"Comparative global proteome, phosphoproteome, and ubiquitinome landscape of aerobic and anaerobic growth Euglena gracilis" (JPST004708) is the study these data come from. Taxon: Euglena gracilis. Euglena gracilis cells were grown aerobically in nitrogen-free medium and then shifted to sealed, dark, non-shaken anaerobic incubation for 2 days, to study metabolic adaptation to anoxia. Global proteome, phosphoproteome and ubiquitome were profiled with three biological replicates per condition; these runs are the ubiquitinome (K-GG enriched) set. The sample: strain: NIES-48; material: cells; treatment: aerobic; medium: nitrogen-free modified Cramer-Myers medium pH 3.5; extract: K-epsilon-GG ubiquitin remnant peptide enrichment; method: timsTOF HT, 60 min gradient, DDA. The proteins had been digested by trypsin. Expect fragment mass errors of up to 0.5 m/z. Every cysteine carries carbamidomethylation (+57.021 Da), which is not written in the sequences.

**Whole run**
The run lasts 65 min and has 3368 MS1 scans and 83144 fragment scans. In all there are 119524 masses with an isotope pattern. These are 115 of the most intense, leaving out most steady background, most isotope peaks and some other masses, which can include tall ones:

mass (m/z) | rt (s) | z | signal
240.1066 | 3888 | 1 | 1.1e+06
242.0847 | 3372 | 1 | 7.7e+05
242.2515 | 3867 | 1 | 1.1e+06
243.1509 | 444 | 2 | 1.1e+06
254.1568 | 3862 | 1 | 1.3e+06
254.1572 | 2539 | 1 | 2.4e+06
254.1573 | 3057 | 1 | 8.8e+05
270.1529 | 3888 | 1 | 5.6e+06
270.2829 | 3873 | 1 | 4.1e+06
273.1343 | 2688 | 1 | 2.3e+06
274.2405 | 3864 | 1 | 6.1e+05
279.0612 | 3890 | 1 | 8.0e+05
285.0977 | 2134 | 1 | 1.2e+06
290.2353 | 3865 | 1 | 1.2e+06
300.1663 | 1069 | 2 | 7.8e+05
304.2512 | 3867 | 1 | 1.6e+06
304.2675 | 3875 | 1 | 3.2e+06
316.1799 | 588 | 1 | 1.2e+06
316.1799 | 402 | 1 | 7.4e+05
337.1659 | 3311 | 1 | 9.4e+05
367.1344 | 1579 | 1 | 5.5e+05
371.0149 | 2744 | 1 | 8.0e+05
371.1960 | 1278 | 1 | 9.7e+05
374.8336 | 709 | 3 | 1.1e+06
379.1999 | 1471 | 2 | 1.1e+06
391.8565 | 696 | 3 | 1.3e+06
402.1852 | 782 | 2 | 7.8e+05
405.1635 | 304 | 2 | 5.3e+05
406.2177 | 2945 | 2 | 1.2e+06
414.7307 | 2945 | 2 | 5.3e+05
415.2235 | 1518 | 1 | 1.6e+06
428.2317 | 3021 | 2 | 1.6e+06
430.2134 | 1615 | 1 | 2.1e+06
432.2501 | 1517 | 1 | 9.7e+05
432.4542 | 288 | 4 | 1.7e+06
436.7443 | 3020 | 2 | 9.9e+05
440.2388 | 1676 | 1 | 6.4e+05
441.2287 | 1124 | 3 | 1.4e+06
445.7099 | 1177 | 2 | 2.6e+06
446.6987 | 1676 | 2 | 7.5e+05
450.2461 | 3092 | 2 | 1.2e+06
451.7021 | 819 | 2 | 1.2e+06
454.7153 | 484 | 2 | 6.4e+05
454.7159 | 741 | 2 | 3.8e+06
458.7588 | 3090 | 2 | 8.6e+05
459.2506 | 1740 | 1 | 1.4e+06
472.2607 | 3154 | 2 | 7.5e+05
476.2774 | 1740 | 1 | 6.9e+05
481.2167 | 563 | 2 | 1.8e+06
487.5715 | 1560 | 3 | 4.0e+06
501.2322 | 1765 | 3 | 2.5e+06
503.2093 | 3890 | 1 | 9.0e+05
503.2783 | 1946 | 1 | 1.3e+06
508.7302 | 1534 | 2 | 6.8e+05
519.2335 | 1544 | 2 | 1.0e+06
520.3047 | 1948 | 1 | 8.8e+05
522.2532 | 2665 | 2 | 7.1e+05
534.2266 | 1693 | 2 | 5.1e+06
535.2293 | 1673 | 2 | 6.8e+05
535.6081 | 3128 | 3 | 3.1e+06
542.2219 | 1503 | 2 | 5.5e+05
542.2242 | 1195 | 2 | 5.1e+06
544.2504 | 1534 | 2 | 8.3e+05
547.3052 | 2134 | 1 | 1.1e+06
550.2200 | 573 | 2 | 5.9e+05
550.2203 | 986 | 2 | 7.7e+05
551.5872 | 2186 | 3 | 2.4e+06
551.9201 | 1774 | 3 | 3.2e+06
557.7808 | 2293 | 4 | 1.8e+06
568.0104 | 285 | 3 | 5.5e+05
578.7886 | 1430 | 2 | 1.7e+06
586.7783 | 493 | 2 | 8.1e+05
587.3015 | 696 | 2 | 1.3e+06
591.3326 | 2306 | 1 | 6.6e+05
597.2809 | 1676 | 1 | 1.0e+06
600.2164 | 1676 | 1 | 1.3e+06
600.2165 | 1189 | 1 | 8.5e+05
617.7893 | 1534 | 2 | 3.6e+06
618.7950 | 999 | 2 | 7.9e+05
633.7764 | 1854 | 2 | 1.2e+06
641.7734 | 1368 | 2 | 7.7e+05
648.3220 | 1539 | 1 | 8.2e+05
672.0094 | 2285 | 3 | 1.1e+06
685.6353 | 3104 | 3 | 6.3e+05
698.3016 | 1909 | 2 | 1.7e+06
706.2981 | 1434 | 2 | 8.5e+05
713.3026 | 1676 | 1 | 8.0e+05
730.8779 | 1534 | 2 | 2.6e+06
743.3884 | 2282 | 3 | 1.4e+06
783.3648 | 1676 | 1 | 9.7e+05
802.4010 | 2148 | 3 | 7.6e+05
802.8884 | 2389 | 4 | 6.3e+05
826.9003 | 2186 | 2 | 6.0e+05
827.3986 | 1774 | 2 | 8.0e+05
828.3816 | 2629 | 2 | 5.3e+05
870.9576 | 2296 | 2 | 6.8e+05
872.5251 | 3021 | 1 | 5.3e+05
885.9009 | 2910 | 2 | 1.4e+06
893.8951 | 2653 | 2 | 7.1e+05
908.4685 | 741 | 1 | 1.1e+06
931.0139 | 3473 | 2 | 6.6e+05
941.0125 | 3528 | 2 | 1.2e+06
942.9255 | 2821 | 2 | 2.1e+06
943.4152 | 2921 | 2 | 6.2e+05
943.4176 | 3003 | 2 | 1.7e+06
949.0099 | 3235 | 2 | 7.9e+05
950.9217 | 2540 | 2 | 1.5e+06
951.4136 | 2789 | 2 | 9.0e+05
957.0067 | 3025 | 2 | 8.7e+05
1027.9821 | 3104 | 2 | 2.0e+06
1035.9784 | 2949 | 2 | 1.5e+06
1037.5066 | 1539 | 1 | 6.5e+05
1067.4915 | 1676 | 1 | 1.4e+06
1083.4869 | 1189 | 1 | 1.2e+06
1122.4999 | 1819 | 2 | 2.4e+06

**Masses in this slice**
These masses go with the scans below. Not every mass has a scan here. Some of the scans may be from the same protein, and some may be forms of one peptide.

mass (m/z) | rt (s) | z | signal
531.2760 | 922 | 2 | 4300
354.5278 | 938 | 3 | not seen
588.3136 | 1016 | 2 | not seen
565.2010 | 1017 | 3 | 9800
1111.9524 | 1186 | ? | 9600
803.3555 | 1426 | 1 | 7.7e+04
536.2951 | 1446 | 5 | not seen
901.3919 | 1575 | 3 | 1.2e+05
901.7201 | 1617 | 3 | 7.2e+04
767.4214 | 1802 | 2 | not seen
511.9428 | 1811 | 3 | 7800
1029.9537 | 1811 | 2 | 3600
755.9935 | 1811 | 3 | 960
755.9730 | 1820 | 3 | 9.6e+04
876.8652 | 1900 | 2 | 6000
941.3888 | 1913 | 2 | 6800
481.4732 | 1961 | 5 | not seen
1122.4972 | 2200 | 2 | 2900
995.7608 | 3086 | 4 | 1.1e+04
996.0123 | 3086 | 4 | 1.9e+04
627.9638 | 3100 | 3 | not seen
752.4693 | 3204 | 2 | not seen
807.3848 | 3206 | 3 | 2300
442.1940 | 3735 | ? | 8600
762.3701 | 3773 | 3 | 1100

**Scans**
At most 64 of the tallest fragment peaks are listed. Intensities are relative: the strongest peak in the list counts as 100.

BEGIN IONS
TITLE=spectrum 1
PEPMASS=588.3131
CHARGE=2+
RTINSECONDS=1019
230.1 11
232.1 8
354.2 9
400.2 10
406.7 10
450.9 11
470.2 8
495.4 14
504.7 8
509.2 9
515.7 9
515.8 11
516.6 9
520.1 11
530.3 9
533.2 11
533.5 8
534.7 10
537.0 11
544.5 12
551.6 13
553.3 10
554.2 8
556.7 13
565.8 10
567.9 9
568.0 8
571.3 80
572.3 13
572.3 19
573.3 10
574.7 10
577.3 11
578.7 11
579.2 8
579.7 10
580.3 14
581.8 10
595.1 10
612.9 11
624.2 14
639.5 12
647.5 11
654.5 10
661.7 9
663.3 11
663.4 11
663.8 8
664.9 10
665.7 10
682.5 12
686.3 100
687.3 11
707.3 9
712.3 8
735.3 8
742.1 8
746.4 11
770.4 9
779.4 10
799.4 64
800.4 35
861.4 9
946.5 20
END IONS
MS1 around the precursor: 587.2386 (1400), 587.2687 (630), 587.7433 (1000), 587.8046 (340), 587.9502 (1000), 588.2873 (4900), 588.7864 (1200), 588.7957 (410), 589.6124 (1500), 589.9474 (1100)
Candidate: GATFLDPK[GG]GR 80%
Identified fragments: 230.1 b3+, 232.1 y2+, 400.2 y6++, 553.3 y4-H2O+, 571.3 y4+, 572.3 y4+ 13C, 579.2 p-H2O++, 686.3 y5+, 687.3 y5+ 13C, 799.4 y6+, 800.4 y6+ 13C, 946.5 y7+

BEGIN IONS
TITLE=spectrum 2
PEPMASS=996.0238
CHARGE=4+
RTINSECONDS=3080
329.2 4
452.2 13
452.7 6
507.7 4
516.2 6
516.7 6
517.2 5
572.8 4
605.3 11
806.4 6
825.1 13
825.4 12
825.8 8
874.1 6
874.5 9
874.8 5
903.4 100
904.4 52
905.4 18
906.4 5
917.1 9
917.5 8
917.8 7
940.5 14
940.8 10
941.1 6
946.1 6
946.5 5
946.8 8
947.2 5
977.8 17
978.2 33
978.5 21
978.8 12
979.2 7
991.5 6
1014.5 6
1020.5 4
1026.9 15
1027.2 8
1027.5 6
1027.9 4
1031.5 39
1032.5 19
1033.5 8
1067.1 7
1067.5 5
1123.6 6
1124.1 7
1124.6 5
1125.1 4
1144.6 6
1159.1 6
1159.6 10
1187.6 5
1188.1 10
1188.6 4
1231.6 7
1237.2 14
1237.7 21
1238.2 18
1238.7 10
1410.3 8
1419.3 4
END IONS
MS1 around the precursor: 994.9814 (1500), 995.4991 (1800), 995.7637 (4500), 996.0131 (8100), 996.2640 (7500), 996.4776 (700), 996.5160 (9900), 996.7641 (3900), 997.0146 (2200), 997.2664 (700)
Candidate: STAASVGTIAFKVAKVNAETGEIAGVFESIQPSDTDLGAK picked at isotope +1 75% / STAASVGTIAFKVAKVN[Deamidated]AETGEIAGVFESIQPSDTDLGAK 5%
Either deamidation, or the instrument picked a heavier isotope.
Identified fragments (best match): 452.2 y9++, 516.2 y10++, 572.8 y11++, 806.4 y8+, 825.4 b26+++, 874.5 b27+++, 903.4 y9+, 904.4 y9+ 13C, 917.5 b28+++, 1014.5 y10-NH3+, 1026.9 b31+++, 1031.5 y10+, 1032.5 y10+ 13C, 1067.1 b22++, 1144.6 y11+, 1188.1 b25++, 1231.6 y12+, 1237.2 b26++

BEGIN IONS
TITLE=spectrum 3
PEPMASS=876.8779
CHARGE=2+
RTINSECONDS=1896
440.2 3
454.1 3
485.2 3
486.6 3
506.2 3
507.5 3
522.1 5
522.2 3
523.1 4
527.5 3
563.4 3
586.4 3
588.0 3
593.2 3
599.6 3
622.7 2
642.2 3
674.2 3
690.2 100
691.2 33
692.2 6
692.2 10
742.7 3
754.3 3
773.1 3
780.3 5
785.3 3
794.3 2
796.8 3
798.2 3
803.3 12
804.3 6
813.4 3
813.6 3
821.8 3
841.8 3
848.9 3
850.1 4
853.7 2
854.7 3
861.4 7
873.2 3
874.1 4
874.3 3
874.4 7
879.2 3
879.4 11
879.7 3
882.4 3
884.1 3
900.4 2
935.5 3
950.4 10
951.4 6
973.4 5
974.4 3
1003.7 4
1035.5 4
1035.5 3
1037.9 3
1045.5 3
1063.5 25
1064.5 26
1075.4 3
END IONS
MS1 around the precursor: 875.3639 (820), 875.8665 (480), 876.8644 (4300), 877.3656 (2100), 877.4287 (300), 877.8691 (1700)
Candidate: GGASGYDTAVALPASGDDE 90%
Identified fragments: 522.1 y5+, 593.2 y6+, 690.2 y7+, 691.2 y7+ 13C, 780.3 b9+, 785.3 y8-H2O+, 803.3 y8+, 804.3 y8+ 13C, 861.4 b10-H2O+, 874.4 y9+, 879.4 b10+, 950.4 b11+, 951.4 b11+ 13C, 973.4 y10+, 974.4 y10+ 13C, 1045.5 b12-H2O+, 1063.5 b12+

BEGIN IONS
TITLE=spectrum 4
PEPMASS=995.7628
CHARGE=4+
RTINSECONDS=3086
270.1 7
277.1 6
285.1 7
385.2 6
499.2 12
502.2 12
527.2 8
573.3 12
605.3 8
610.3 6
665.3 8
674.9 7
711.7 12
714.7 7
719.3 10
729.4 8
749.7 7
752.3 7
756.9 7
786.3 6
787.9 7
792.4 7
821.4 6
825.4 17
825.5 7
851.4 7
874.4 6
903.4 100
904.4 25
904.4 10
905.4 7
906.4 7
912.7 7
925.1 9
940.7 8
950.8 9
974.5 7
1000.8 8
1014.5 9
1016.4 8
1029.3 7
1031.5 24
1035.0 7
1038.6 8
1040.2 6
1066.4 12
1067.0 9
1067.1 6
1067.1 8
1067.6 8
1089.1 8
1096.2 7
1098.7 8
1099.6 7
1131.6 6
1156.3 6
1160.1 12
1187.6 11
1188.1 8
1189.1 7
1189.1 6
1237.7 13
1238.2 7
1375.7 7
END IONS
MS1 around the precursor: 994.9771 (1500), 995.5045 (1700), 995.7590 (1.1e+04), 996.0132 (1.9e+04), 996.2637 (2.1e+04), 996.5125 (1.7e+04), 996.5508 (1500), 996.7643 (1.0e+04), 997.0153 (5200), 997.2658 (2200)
Candidate: STAASVGTIAFKVAKVNAETGEIAGVFESIQPSDTDLGAK 90%
Identified fragments: 499.2 b6-H2O+, 719.3 y7+, 825.4 b26+++, 903.4 y9+, 904.4 y9+ 13C, 1014.5 y10-NH3+, 1031.5 y10+, 1067.0 b22++, 1160.1 b35+++, 1187.6 b25++, 1237.7 b26++

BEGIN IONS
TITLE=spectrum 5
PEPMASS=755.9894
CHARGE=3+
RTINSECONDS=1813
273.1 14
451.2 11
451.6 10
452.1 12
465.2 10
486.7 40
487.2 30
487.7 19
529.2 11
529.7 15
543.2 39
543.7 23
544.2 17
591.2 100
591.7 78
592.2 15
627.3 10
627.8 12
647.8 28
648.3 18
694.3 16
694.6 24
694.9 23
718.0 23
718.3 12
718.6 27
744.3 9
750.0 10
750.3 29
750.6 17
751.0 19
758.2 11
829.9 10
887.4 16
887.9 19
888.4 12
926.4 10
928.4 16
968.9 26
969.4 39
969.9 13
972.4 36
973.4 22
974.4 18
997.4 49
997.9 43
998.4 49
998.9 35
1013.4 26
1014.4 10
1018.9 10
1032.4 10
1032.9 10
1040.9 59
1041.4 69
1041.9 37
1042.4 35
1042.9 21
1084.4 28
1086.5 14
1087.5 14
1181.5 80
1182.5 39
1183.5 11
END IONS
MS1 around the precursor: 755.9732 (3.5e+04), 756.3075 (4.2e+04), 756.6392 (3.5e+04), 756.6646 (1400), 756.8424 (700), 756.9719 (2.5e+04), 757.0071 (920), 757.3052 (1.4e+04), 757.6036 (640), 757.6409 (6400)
Candidate: unknown

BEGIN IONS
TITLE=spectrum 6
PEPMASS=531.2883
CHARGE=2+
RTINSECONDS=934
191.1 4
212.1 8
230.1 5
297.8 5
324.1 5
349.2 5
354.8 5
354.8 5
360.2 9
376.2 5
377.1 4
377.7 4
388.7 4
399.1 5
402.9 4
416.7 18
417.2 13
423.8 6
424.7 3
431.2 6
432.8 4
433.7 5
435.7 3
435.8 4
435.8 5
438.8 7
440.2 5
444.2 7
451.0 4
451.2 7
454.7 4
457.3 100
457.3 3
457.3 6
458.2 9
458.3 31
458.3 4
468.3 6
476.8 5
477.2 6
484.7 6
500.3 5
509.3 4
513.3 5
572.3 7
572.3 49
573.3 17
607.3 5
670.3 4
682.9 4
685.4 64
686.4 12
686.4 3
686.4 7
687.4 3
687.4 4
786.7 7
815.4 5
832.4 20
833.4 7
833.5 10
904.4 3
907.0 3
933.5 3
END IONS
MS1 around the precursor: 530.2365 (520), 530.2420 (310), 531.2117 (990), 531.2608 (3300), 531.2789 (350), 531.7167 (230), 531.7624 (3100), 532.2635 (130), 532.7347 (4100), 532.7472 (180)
Candidate: GATFLDPKGR 99%
Identified fragments: 212.1 b3-H2O+, 230.1 b3+, 349.2 a4+, 360.2 y3+, 416.7 y7++, 457.3 y4+, 572.3 y5+, 573.3 y5+ 13C, 685.4 y6+, 686.4 y6+ 13C, 815.4 y7-NH3+, 832.4 y7+, 833.4 y7+ 13C, 933.5 y8+

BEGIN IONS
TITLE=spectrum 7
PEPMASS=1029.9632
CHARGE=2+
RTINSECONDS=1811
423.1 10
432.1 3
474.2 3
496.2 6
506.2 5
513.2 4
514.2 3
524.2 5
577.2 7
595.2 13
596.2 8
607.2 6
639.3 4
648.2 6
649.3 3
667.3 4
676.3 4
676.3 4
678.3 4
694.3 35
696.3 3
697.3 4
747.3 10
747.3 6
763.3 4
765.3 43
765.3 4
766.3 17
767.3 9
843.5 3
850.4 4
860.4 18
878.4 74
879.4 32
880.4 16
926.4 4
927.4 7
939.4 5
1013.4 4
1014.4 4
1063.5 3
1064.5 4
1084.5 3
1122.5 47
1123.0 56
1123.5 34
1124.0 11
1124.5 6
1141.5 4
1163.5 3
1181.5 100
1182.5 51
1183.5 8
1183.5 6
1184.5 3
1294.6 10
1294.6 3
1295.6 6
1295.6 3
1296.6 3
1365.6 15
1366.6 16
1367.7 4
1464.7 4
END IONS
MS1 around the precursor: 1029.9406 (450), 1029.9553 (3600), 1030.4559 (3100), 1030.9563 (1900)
Candidate: SGYDTAVALPASGDDEEYAK 99%
Identified fragments: 423.1 b4+, 496.2 a5+, 506.2 b5-H2O+, 524.2 b5+, 577.2 b6-H2O+, 595.2 b6+, 639.3 y5+, 676.3 b7-H2O+, 694.3 b7+, 747.3 b8-H2O+, 765.3 b8+, 850.4 a9+, 860.4 b9-H2O+, 878.4 b9+, 879.4 b9+ 13C, 926.4 y8+, 1013.4 y9+, 1084.5 y10+, 1163.5 y11-H2O+, 1181.5 y11+, 1182.5 y11+ 13C, 1294.6 y12+, 1365.6 y13+, 1464.7 y14+

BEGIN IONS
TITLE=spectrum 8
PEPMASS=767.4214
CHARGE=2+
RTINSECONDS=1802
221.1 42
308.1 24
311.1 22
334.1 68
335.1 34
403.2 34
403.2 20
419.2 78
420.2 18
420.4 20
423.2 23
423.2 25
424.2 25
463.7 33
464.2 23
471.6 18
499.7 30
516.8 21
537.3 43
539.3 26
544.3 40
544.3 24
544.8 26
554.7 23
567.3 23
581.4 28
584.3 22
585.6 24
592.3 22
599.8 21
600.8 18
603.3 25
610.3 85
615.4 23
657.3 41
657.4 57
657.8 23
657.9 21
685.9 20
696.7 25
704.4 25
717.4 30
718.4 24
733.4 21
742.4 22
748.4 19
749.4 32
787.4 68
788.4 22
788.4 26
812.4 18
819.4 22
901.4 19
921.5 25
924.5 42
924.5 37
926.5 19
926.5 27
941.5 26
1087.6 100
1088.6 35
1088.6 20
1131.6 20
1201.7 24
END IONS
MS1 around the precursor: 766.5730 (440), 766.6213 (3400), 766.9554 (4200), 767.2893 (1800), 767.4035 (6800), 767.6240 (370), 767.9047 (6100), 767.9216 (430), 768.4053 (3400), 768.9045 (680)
Candidate: YGLIYHATLVGQAK 99%
Identified fragments: 221.1 b2+, 334.1 b3+, 403.2 y4+, 419.2 a4+, 544.3 y10++, 592.3 b5-H2O+, 610.3 b5+, 615.4 y6+, 657.4 y12++, 787.4 y8+, 788.4 y8+ 13C, 901.4 b8-H2O+, 924.5 y9+, 1087.6 y10+, 1088.6 y10+ 13C, 1131.6 b10+

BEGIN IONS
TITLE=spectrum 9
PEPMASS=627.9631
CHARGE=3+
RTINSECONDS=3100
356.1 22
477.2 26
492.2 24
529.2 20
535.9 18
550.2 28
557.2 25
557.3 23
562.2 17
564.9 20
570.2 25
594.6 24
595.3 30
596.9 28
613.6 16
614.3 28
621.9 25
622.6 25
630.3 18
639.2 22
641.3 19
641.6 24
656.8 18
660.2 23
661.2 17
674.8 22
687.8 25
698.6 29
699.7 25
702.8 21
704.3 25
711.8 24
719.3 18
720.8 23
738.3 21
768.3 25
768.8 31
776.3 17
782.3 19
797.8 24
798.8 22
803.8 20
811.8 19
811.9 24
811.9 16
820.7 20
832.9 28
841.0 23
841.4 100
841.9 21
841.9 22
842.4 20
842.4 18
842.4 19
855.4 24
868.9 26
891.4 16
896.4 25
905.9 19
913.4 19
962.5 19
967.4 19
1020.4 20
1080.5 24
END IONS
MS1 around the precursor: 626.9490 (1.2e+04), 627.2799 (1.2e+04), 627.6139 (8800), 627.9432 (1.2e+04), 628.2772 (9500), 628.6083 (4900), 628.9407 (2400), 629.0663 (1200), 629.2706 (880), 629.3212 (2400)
Candidate: unassigned

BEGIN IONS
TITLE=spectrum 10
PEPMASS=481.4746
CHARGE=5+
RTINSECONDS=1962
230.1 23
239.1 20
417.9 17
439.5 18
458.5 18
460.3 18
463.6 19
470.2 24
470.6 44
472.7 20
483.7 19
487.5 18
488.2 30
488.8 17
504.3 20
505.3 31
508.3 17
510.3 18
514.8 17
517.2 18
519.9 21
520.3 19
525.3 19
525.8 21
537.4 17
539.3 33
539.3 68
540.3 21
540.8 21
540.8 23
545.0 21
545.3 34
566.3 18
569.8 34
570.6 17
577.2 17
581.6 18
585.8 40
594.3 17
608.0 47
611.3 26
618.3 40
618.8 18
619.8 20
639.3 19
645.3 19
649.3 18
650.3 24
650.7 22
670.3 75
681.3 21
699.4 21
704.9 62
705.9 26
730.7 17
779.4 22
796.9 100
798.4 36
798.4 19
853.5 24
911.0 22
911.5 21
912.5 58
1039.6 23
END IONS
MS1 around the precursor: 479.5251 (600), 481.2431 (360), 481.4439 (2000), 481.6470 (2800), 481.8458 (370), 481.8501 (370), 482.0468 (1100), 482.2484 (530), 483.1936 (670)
Candidate: GAVNIKDIALTHMKLKMGHGLR 99%
Identified fragments: 470.6 y12+++, 520.3 y9++, 539.3 y5+, 540.3 y5+ 13C, 566.3 b6-NH3+, 585.8 y10++, 608.0 y16+++, 670.3 y6+, 704.9 y12++, 796.9 y14++, 798.4 y7+, 853.5 y15++, 911.0 y16++, 911.5 y8+, 1039.6 y9+

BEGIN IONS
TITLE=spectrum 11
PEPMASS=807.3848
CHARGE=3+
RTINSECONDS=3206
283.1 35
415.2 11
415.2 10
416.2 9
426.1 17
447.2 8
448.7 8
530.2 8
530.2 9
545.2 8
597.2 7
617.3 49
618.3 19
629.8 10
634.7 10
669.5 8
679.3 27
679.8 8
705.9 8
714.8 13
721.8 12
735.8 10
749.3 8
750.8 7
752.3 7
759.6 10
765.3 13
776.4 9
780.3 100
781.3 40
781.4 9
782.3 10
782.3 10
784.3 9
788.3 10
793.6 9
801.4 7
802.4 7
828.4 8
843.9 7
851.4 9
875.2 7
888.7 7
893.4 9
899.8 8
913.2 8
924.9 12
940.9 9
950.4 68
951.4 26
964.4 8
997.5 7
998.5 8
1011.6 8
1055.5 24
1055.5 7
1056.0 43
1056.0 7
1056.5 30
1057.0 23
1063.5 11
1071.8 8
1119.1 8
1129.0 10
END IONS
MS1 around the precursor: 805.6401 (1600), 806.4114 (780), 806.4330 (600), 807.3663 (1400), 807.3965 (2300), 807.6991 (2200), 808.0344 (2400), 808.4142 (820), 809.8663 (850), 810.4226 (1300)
Candidate: YFDFFVGHSWALGIYSDPNGK 99%
Identified fragments: 283.1 a2+, 415.2 y4+, 426.1 b3+, 447.2 y8++, 530.2 y5+, 545.2 a4+, 617.3 y6+, 618.3 y6+ 13C, 634.7 b10-H2O++, 679.3 b11++, 735.8 b12++, 780.3 y7+, 781.3 y7+ 13C, 851.4 y16++, 893.4 y8+, 924.9 y17++, 950.4 y9+, 951.4 y9+ 13C, 1056.0 y19++, 1063.5 y10+

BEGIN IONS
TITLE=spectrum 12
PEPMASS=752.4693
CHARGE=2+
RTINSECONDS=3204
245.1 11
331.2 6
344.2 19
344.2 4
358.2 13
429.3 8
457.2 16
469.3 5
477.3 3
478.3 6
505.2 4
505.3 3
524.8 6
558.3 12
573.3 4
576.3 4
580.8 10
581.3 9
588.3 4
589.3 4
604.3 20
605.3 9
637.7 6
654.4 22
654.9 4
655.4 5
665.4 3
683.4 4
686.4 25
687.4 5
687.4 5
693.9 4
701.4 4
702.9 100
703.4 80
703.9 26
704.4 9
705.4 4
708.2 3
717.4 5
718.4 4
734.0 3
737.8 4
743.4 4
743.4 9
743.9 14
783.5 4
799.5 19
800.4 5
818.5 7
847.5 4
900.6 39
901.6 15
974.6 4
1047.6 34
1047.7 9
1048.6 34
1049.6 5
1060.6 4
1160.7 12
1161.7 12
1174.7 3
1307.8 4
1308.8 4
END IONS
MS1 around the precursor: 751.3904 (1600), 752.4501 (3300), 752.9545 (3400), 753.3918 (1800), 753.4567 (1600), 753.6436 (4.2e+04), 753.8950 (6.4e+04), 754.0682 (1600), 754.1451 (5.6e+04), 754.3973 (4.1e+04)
Candidate: VPFLFTIKNLLAK 99%
Identified fragments: 331.2 y3+, 344.2 b3+, 429.3 a4+, 457.2 b4+, 558.3 y5+, 576.3 a5+, 580.8 y10++, 604.3 b5+, 605.3 b5+ 13C, 654.4 y11++, 686.4 y6+, 702.9 y12++, 705.4 b6+, 743.4 p-H2O++, 799.5 y7+, 818.5 b7+, 900.6 y8+, 901.6 y8+ 13C, 1047.6 y9+, 1060.6 b9+, 1160.7 y10+, 1307.8 y11+

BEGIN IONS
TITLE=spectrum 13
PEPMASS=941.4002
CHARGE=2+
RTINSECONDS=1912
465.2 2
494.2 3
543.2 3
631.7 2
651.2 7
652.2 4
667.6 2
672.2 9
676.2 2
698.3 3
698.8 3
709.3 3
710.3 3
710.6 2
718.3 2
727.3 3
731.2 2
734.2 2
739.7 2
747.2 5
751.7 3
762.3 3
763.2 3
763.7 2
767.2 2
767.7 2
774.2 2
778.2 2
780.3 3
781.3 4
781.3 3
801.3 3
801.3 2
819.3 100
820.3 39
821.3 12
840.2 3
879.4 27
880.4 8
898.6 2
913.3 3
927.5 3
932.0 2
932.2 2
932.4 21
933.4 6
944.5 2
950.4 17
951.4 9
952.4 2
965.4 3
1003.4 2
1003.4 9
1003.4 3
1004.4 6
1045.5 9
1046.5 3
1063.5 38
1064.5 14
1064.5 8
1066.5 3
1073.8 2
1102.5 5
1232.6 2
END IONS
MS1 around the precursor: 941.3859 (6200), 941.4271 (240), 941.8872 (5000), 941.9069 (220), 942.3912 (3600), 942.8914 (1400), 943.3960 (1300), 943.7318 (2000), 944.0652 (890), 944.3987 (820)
Relative to scan 3, this peptide measures about 129.04 Da heavier. Recurring here: that scan's b9+, b10+, b11+ and b12+. Shifted by that mass: scan 3's y5+ to 651.2 (y6+ here), y7+ to 819.3 (y8+ here), y9+ to 1003.4 (y10+ here), y10+ to 1102.5 (y11+ here).
Candidate: GGASGYDTAVALPASGDDEE 90%
Identified fragments: 465.2 a6+, 651.2 y6+, 652.2 y6+ 13C, 709.3 b8+, 762.3 b9-H2O+, 780.3 b9+, 801.3 y8-H2O+, 819.3 y8+, 820.3 y8+ 13C, 879.4 b10+, 880.4 b10+ 13C, 950.4 b11+, 951.4 b11+ 13C, 1003.4 y10+, 1045.5 b12-H2O+, 1046.5 b12-H2O+ 13C, 1063.5 b12+, 1064.5 b12+ 13C, 1102.5 y11+

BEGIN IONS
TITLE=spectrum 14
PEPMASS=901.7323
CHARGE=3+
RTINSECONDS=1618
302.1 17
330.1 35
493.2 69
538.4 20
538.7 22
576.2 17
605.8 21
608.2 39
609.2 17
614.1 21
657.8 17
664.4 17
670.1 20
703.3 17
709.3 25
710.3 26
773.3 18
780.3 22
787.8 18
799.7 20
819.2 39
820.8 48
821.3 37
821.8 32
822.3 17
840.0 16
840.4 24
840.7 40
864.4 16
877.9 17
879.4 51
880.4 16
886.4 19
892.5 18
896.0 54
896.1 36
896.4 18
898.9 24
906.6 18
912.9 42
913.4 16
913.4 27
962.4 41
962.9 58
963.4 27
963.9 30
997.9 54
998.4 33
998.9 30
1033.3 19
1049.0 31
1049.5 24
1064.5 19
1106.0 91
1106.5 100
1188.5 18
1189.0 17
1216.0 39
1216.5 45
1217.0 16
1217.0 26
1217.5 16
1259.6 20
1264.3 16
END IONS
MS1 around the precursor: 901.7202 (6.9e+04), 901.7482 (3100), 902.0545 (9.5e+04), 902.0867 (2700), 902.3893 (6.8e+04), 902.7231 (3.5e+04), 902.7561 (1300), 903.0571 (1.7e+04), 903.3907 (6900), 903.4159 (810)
Against scan 13, the neutral mass is about 821.39 Da heavier. Shared peaks include that scan's b8+, b9+ and b10+.
Candidate: GGASGYDTAVALPASGDDEEYAKEN[Deamidated]SK 85%
Identified fragments: 302.1 a5+, 330.1 b5+, 493.2 b6+, 608.2 b7+, 609.2 b7+ 13C, 709.3 b8+, 780.3 b9+, 820.8 y15++, 840.0 y24+++, 840.4 y7+, 877.9 y16++, 879.4 b10+, 880.4 b10+ 13C, 896.0 p-H2O+++, 912.9 y17++, 962.9 y18++, 997.9 y19++, 1049.0 y20++, 1049.5 b22++, 1106.5 y21++, 1216.0 y23++, 1259.6 y24++

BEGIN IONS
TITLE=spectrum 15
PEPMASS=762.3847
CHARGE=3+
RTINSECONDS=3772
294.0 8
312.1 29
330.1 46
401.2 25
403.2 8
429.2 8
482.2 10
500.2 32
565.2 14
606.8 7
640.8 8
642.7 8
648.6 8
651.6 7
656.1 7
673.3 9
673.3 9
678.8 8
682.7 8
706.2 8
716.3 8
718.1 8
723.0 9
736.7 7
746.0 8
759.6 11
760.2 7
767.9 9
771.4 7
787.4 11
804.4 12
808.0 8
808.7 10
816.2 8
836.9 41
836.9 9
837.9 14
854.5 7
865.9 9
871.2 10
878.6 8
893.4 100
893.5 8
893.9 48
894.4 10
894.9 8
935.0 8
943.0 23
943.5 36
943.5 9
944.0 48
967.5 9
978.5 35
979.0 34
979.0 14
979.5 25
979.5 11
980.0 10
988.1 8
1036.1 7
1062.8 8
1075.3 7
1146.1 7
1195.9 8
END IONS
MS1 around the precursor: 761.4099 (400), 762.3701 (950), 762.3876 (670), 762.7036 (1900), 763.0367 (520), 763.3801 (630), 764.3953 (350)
Candidate: DTLAVITDIIDHNWIFADGR 90%
Identified fragments: 312.1 b3-H2O+, 330.1 b3+, 401.2 b4+, 482.2 b5-H2O+, 500.2 b5+, 565.2 y5+, 606.8 y10-H2O++, 804.4 b14++, 836.9 y14++, 893.4 y15++, 943.5 y16++, 978.5 y8+, 979.0 y17++

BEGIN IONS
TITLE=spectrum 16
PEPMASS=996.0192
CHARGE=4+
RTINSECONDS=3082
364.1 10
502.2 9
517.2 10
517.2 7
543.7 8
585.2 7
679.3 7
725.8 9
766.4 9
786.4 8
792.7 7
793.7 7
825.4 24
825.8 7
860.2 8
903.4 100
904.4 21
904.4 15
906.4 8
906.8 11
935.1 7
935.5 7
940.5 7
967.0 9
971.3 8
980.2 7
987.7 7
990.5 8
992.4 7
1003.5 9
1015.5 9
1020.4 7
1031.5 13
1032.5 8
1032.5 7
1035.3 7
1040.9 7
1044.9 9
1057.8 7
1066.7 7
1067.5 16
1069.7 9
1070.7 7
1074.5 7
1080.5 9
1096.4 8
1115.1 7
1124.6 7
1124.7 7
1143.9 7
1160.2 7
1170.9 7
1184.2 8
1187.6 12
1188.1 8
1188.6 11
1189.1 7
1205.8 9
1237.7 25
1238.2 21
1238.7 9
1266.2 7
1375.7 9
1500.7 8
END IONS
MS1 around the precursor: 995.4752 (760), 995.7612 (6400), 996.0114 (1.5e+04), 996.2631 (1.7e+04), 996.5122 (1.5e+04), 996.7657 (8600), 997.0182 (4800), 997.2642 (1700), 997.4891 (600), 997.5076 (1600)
Candidate: STAASVGTIAFKVAKVNAETGEIAGVFESIQPSDTDLGAK picked at isotope +1 40% / STAASVGTIAFKVAKVN[Deamidated]AETGEIAGVFESIQPSDTDLGAK 30%
Either deamidation, or the instrument picked a heavier isotope.
Identified fragments (best match): 517.2 b6+, 766.4 b16++, 825.4 b26+++, 903.4 y9+, 904.4 y9+ 13C, 1031.5 y10+, 1032.5 y10+ 13C, 1067.5 b22++, 1187.6 b25++

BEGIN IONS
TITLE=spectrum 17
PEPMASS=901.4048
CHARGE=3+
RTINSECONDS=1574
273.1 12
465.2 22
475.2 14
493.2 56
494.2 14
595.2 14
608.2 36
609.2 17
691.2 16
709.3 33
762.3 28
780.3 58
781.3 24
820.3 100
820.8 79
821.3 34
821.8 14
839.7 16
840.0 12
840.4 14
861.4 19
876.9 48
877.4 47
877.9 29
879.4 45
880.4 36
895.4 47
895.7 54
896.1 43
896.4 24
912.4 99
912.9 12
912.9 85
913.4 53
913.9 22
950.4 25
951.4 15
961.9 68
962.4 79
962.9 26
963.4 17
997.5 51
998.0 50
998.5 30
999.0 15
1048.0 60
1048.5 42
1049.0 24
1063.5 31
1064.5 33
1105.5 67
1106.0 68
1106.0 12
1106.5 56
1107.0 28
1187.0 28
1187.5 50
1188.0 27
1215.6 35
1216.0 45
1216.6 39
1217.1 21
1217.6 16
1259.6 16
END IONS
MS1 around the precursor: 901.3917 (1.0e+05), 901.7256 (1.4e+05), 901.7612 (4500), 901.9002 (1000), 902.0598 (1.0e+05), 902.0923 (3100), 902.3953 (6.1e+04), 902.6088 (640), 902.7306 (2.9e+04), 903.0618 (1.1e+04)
Relative to scan 14, the neutral mass is about 0.98 Da lighter. Shared peaks include that scan's b10+, y15++, y17++, y18++, y19++, y21++, y23++ and y24+++.
Candidate: GGASGYDTAVALPASGDDEEYAKENSK 90%
Identified fragments: 273.1 b4+, 465.2 a6+, 475.2 b6-H2O+, 493.2 b6+, 494.2 b6+ 13C, 608.2 b7+, 609.2 b7+ 13C, 691.2 b8-H2O+, 709.3 b8+, 762.3 b9-H2O+, 780.3 b9+, 781.3 b9+ 13C, 820.3 y15++, 840.0 y24+++, 861.4 b10-H2O+, 876.9 y16++, 879.4 b10+, 895.7 p-H2O+++, 912.4 y17++, 950.4 b11+, 951.4 b11+ 13C, 962.4 y18++, 997.5 y19++, 1048.0 y20++, 1063.5 b12+, 1106.0 y21++, 1187.0 y22++, 1216.0 y23++

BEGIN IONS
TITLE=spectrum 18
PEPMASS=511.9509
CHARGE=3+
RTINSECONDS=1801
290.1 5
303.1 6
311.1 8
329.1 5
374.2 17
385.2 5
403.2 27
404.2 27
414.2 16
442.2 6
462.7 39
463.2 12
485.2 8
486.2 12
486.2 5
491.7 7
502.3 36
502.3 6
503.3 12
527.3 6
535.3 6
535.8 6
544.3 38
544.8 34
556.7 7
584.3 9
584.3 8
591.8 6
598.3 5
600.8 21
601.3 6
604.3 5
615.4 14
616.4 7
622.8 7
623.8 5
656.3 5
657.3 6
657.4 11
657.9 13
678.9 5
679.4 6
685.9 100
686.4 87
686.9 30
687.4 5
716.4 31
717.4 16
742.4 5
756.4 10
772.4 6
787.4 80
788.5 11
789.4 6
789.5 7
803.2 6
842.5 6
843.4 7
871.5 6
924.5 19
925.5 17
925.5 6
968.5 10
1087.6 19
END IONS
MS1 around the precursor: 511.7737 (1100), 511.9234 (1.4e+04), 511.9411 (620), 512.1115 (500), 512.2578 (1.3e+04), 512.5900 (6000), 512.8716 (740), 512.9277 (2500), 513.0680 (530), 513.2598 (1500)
Same neutral mass as scan 8, in a different charge state and at about the same time. Shared peaks include scan 8's y4+, y6+, y8+, y9+, y10+ and y10++.
Candidate: YGLIYHATLVGQAK 99%
Identified fragments: 329.1 y3-NH3+, 374.2 b6++, 403.2 y4+, 462.7 y9++, 485.2 y5-NH3+, 502.3 y5+, 544.3 y10++, 598.3 y6-NH3+, 600.8 y11++, 615.4 y6+, 616.4 y6+ 13C, 657.9 y12++, 685.9 y13++, 716.4 y7+, 717.4 y7+ 13C, 787.4 y8+, 788.5 y8+ 13C, 924.5 y9+, 1087.6 y10+

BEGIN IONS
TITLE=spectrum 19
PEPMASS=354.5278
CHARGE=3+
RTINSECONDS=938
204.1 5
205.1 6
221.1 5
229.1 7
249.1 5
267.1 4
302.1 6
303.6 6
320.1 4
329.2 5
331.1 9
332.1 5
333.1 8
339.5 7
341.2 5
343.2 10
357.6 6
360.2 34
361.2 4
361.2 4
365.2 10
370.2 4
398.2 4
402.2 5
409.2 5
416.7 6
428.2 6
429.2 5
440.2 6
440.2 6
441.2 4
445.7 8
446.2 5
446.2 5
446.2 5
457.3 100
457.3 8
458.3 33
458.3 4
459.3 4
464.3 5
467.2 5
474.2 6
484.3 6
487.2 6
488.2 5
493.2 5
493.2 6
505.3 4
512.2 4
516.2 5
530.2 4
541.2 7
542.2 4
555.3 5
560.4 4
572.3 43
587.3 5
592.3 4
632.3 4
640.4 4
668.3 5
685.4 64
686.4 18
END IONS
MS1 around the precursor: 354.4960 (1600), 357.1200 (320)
Same neutral mass as scan 6, in a different charge state and at about the same time. The peaks in common include scan 6's y3+, y4+, y5+ and y6+.
Candidate: GATFLDPKGR 99%
Identified fragments: 343.2 y6++ or y3-NH3+, 360.2 y3+, 361.2 y3+ 13C, 457.3 y4+, 572.3 y5+, 685.4 y6+, 686.4 y6+ 13C

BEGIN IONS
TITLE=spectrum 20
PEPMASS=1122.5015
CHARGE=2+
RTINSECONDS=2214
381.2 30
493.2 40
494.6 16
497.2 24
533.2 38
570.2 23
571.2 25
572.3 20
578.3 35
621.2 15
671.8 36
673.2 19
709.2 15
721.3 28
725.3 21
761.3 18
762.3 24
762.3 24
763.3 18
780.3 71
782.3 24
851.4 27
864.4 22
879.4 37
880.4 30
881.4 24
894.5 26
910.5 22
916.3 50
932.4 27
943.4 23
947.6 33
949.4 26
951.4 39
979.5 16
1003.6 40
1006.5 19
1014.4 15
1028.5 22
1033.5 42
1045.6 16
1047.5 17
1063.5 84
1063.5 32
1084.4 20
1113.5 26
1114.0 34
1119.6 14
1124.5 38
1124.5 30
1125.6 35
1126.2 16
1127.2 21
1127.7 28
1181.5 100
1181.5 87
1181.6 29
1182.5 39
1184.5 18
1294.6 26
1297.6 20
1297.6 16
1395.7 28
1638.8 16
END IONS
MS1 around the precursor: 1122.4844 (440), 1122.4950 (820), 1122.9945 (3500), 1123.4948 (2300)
Relative to scan 7, this peptide measures about 185.08 Da heavier. Shared peaks include scan 7's y10+, y11+ and y12+. Moved by the same mass: that scan's b5+ to 709.2 (b8+ here), b6+ to 780.3 (b9+ here), b7+ to 879.4 (b10+ here), b9+ to 1063.5 (b12+ here).
Candidate: GGASGYDTAVALPASGDDEEYAK 90%
Identified fragments: 381.2 y3+, 493.2 b6+, 621.2 y5-H2O+, 709.2 b8+, 762.3 b9-H2O+, 780.3 b9+, 851.4 a10+, 879.4 b10+, 932.4 b11-H2O+, 1045.6 b12-H2O+, 1063.5 b12+, 1084.4 y10+, 1113.5 p-H2O++, 1181.5 y11+, 1294.6 y12+

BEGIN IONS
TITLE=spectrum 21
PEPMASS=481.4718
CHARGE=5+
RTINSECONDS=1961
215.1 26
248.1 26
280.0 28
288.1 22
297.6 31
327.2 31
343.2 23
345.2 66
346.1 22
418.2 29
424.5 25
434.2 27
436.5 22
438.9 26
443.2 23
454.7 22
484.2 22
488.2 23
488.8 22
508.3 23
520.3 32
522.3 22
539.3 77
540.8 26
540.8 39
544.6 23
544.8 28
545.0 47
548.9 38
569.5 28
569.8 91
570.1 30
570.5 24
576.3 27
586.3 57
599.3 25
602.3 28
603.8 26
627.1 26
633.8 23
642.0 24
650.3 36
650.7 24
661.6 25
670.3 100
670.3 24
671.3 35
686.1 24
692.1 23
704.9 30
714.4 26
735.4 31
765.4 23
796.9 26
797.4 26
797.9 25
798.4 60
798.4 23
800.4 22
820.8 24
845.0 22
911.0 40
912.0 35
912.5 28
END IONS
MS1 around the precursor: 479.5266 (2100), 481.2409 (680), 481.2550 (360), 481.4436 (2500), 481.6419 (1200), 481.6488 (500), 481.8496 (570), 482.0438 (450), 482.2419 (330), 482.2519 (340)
The same precursor as scan 10 and at about the same time. The peaks in common include that scan's y5+, y6+, y7+, y9++, y12++, y14++ and y16++.
Candidate: GAVNIKDIALTHMKLKMGHGLR 99%
Identified fragments: 288.1 y2+, 327.2 y3-H2O+, 345.2 y3+, 520.3 y9++, 522.3 y5-NH3+, 539.3 y5+, 548.9 b11++, 650.3 y17+++, 670.3 y6+, 704.9 y12++, 796.9 y14++, 798.4 y7+, 911.0 y16++

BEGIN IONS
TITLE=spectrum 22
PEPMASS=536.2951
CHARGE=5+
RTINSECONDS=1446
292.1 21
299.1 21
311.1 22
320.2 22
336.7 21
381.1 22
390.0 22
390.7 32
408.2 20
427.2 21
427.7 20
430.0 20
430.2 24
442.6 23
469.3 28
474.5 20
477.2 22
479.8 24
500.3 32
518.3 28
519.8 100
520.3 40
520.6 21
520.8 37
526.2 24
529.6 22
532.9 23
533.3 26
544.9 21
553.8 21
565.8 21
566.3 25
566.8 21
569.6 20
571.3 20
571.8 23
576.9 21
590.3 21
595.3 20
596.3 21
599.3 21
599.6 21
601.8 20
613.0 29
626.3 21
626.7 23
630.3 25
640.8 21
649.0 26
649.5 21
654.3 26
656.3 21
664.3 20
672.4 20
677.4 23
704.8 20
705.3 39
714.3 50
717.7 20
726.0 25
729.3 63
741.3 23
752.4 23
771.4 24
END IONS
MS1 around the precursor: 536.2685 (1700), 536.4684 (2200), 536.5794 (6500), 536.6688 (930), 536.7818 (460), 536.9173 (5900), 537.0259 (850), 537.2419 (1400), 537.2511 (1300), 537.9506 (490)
Candidate: [Gln->pyro-Glu]-QATPKYGLIYHATLVGQAKANHKGK 99%
Identified fragments: 381.1 b4+, 469.3 y4+, 519.8 y10++, 654.3 y6+, 672.4 b6+, 705.3 b13-H2O++, 714.3 b13++, 729.3 b7+

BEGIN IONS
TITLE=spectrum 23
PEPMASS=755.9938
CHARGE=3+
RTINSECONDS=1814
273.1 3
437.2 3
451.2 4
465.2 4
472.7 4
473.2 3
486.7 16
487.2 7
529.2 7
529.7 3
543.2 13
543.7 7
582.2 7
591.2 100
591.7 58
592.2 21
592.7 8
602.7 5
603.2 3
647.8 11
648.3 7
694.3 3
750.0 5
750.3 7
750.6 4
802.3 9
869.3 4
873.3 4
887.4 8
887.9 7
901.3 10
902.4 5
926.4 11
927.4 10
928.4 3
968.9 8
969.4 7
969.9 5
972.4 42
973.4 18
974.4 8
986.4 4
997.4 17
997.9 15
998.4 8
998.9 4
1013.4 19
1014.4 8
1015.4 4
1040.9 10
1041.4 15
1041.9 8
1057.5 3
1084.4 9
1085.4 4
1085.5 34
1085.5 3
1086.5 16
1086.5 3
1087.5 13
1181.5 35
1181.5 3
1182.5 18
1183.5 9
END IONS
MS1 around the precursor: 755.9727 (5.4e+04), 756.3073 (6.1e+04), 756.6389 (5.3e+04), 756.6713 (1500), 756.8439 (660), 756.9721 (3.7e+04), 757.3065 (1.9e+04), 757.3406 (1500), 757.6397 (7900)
Compared with scan 20, this peptide measures about 21.97 Da heavier. Recurring here: scan 20's y10+ and y11+. Moved by the same mass: that scan's b9+ to 802.3, b10+ to 901.3, b12+ to 1085.5.
Candidate: GGASGYDTAVALPASGDDEEYAK + a sodium ion in place of a proton (+21.982 Da) (site open) 90%
Identified fragments: 273.1 b4+, 465.2 a6+, 486.7 b11++, 543.2 b12++, 591.2 y11++, 647.8 y12++, 802.3 b9+, 869.3 y7+, 873.3 a10+, 887.4 y17++, 901.3 b10+, 902.4 b10+ 13C, 926.4 y8+, 968.9 y18++, 972.4 b11+, 973.4 b11+ 13C, 997.4 y19++, 1013.4 y9+, 1014.4 y9+ 13C, 1041.4 y20++, 1084.4 y10+, 1085.5 b12+, 1181.5 y11+

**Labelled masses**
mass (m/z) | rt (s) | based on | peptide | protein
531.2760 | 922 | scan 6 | GATFLDPKGR | PSBO
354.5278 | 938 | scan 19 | GATFLDPKGR | PSBO
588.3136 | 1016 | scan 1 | GATFLDPK[GG]GR (uncertain) | PSBO, if the peptide is right
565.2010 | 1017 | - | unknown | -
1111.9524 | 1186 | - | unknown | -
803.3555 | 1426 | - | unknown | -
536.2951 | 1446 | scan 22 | [Gln->pyro-Glu]-QATPKYGLIYHATLVGQAKANHKGK | Nop58p (Q4VG15)
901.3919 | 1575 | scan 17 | GGASGYDTAVALPASGDDEEYAKENSK | PSBO
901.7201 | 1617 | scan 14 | GGASGYDTAVALPASGDDEEYAKEN[Deamidated]SK | PSBO
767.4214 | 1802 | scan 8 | YGLIYHATLVGQAK | Nop58p (Q4VG15)
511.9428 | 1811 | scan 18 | YGLIYHATLVGQAK | Nop58p (Q4VG15)
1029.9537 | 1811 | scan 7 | SGYDTAVALPASGDDEEYAK | PSBO
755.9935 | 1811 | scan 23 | GGASGYDTAVALPASGDDEEYAK with a sodium ion in place of a proton (+21.982 Da); the site is not settled | PSBO
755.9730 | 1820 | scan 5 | unknown | -
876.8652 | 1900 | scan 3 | GGASGYDTAVALPASGDDE | PSBO
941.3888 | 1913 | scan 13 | GGASGYDTAVALPASGDDEE | PSBO
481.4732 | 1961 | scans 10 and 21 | GAVNIKDIALTHMKLKMGHGLR | 60S large subunit ribosomal protein eL14 (A0A7L5NVK4)
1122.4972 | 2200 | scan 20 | GGASGYDTAVALPASGDDEEYAK | PSBO
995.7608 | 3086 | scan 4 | STAASVGTIAFKVAKVNAETGEIAGVFESIQPSDTDLGAK | PSBO
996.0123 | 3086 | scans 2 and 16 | STAASVGTIAFKVAKVNAETGEIAGVFESIQPSDTDLGAK picked at isotope +1 (uncertain) | PSBO
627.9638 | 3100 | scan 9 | unknown | -
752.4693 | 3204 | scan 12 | VPFLFTIKNLLAK | PSBO
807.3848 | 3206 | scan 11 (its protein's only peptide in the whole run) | YFDFFVGHSWALGIYSDPNGK | ENG1B (rests on one peptide)
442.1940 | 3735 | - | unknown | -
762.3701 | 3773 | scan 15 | DTLAVITDIIDHNWIFADGR | 60S large subunit ribosomal protein eL14 (A0A7L5NVK4)

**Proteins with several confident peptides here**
- Scans 2, 3, 4, 6, 7, 12, 13, 14, 17, 19, 20 and 23: 8 peptides of Oxygen-evolving enhancer protein 1, chloroplastic (PSBO, P46483, Euglena gracilis). These scans cover residues 214-226 and 243-319 of its 338 residues. Scans 1 and 16 may belong here too.
- Scans 8, 18 and 22: 2 peptides of Nop58p (Q4VG15, Euglena gracilis). These scans cover residues 311-335 of its 405 residues.
- Scans 10, 15 and 21: 2 peptides of 60S large subunit ribosomal protein eL14 (A0A7L5NVK4, Euglena gracilis). These scans cover residues 24-43 and 52-73 of its 219 residues.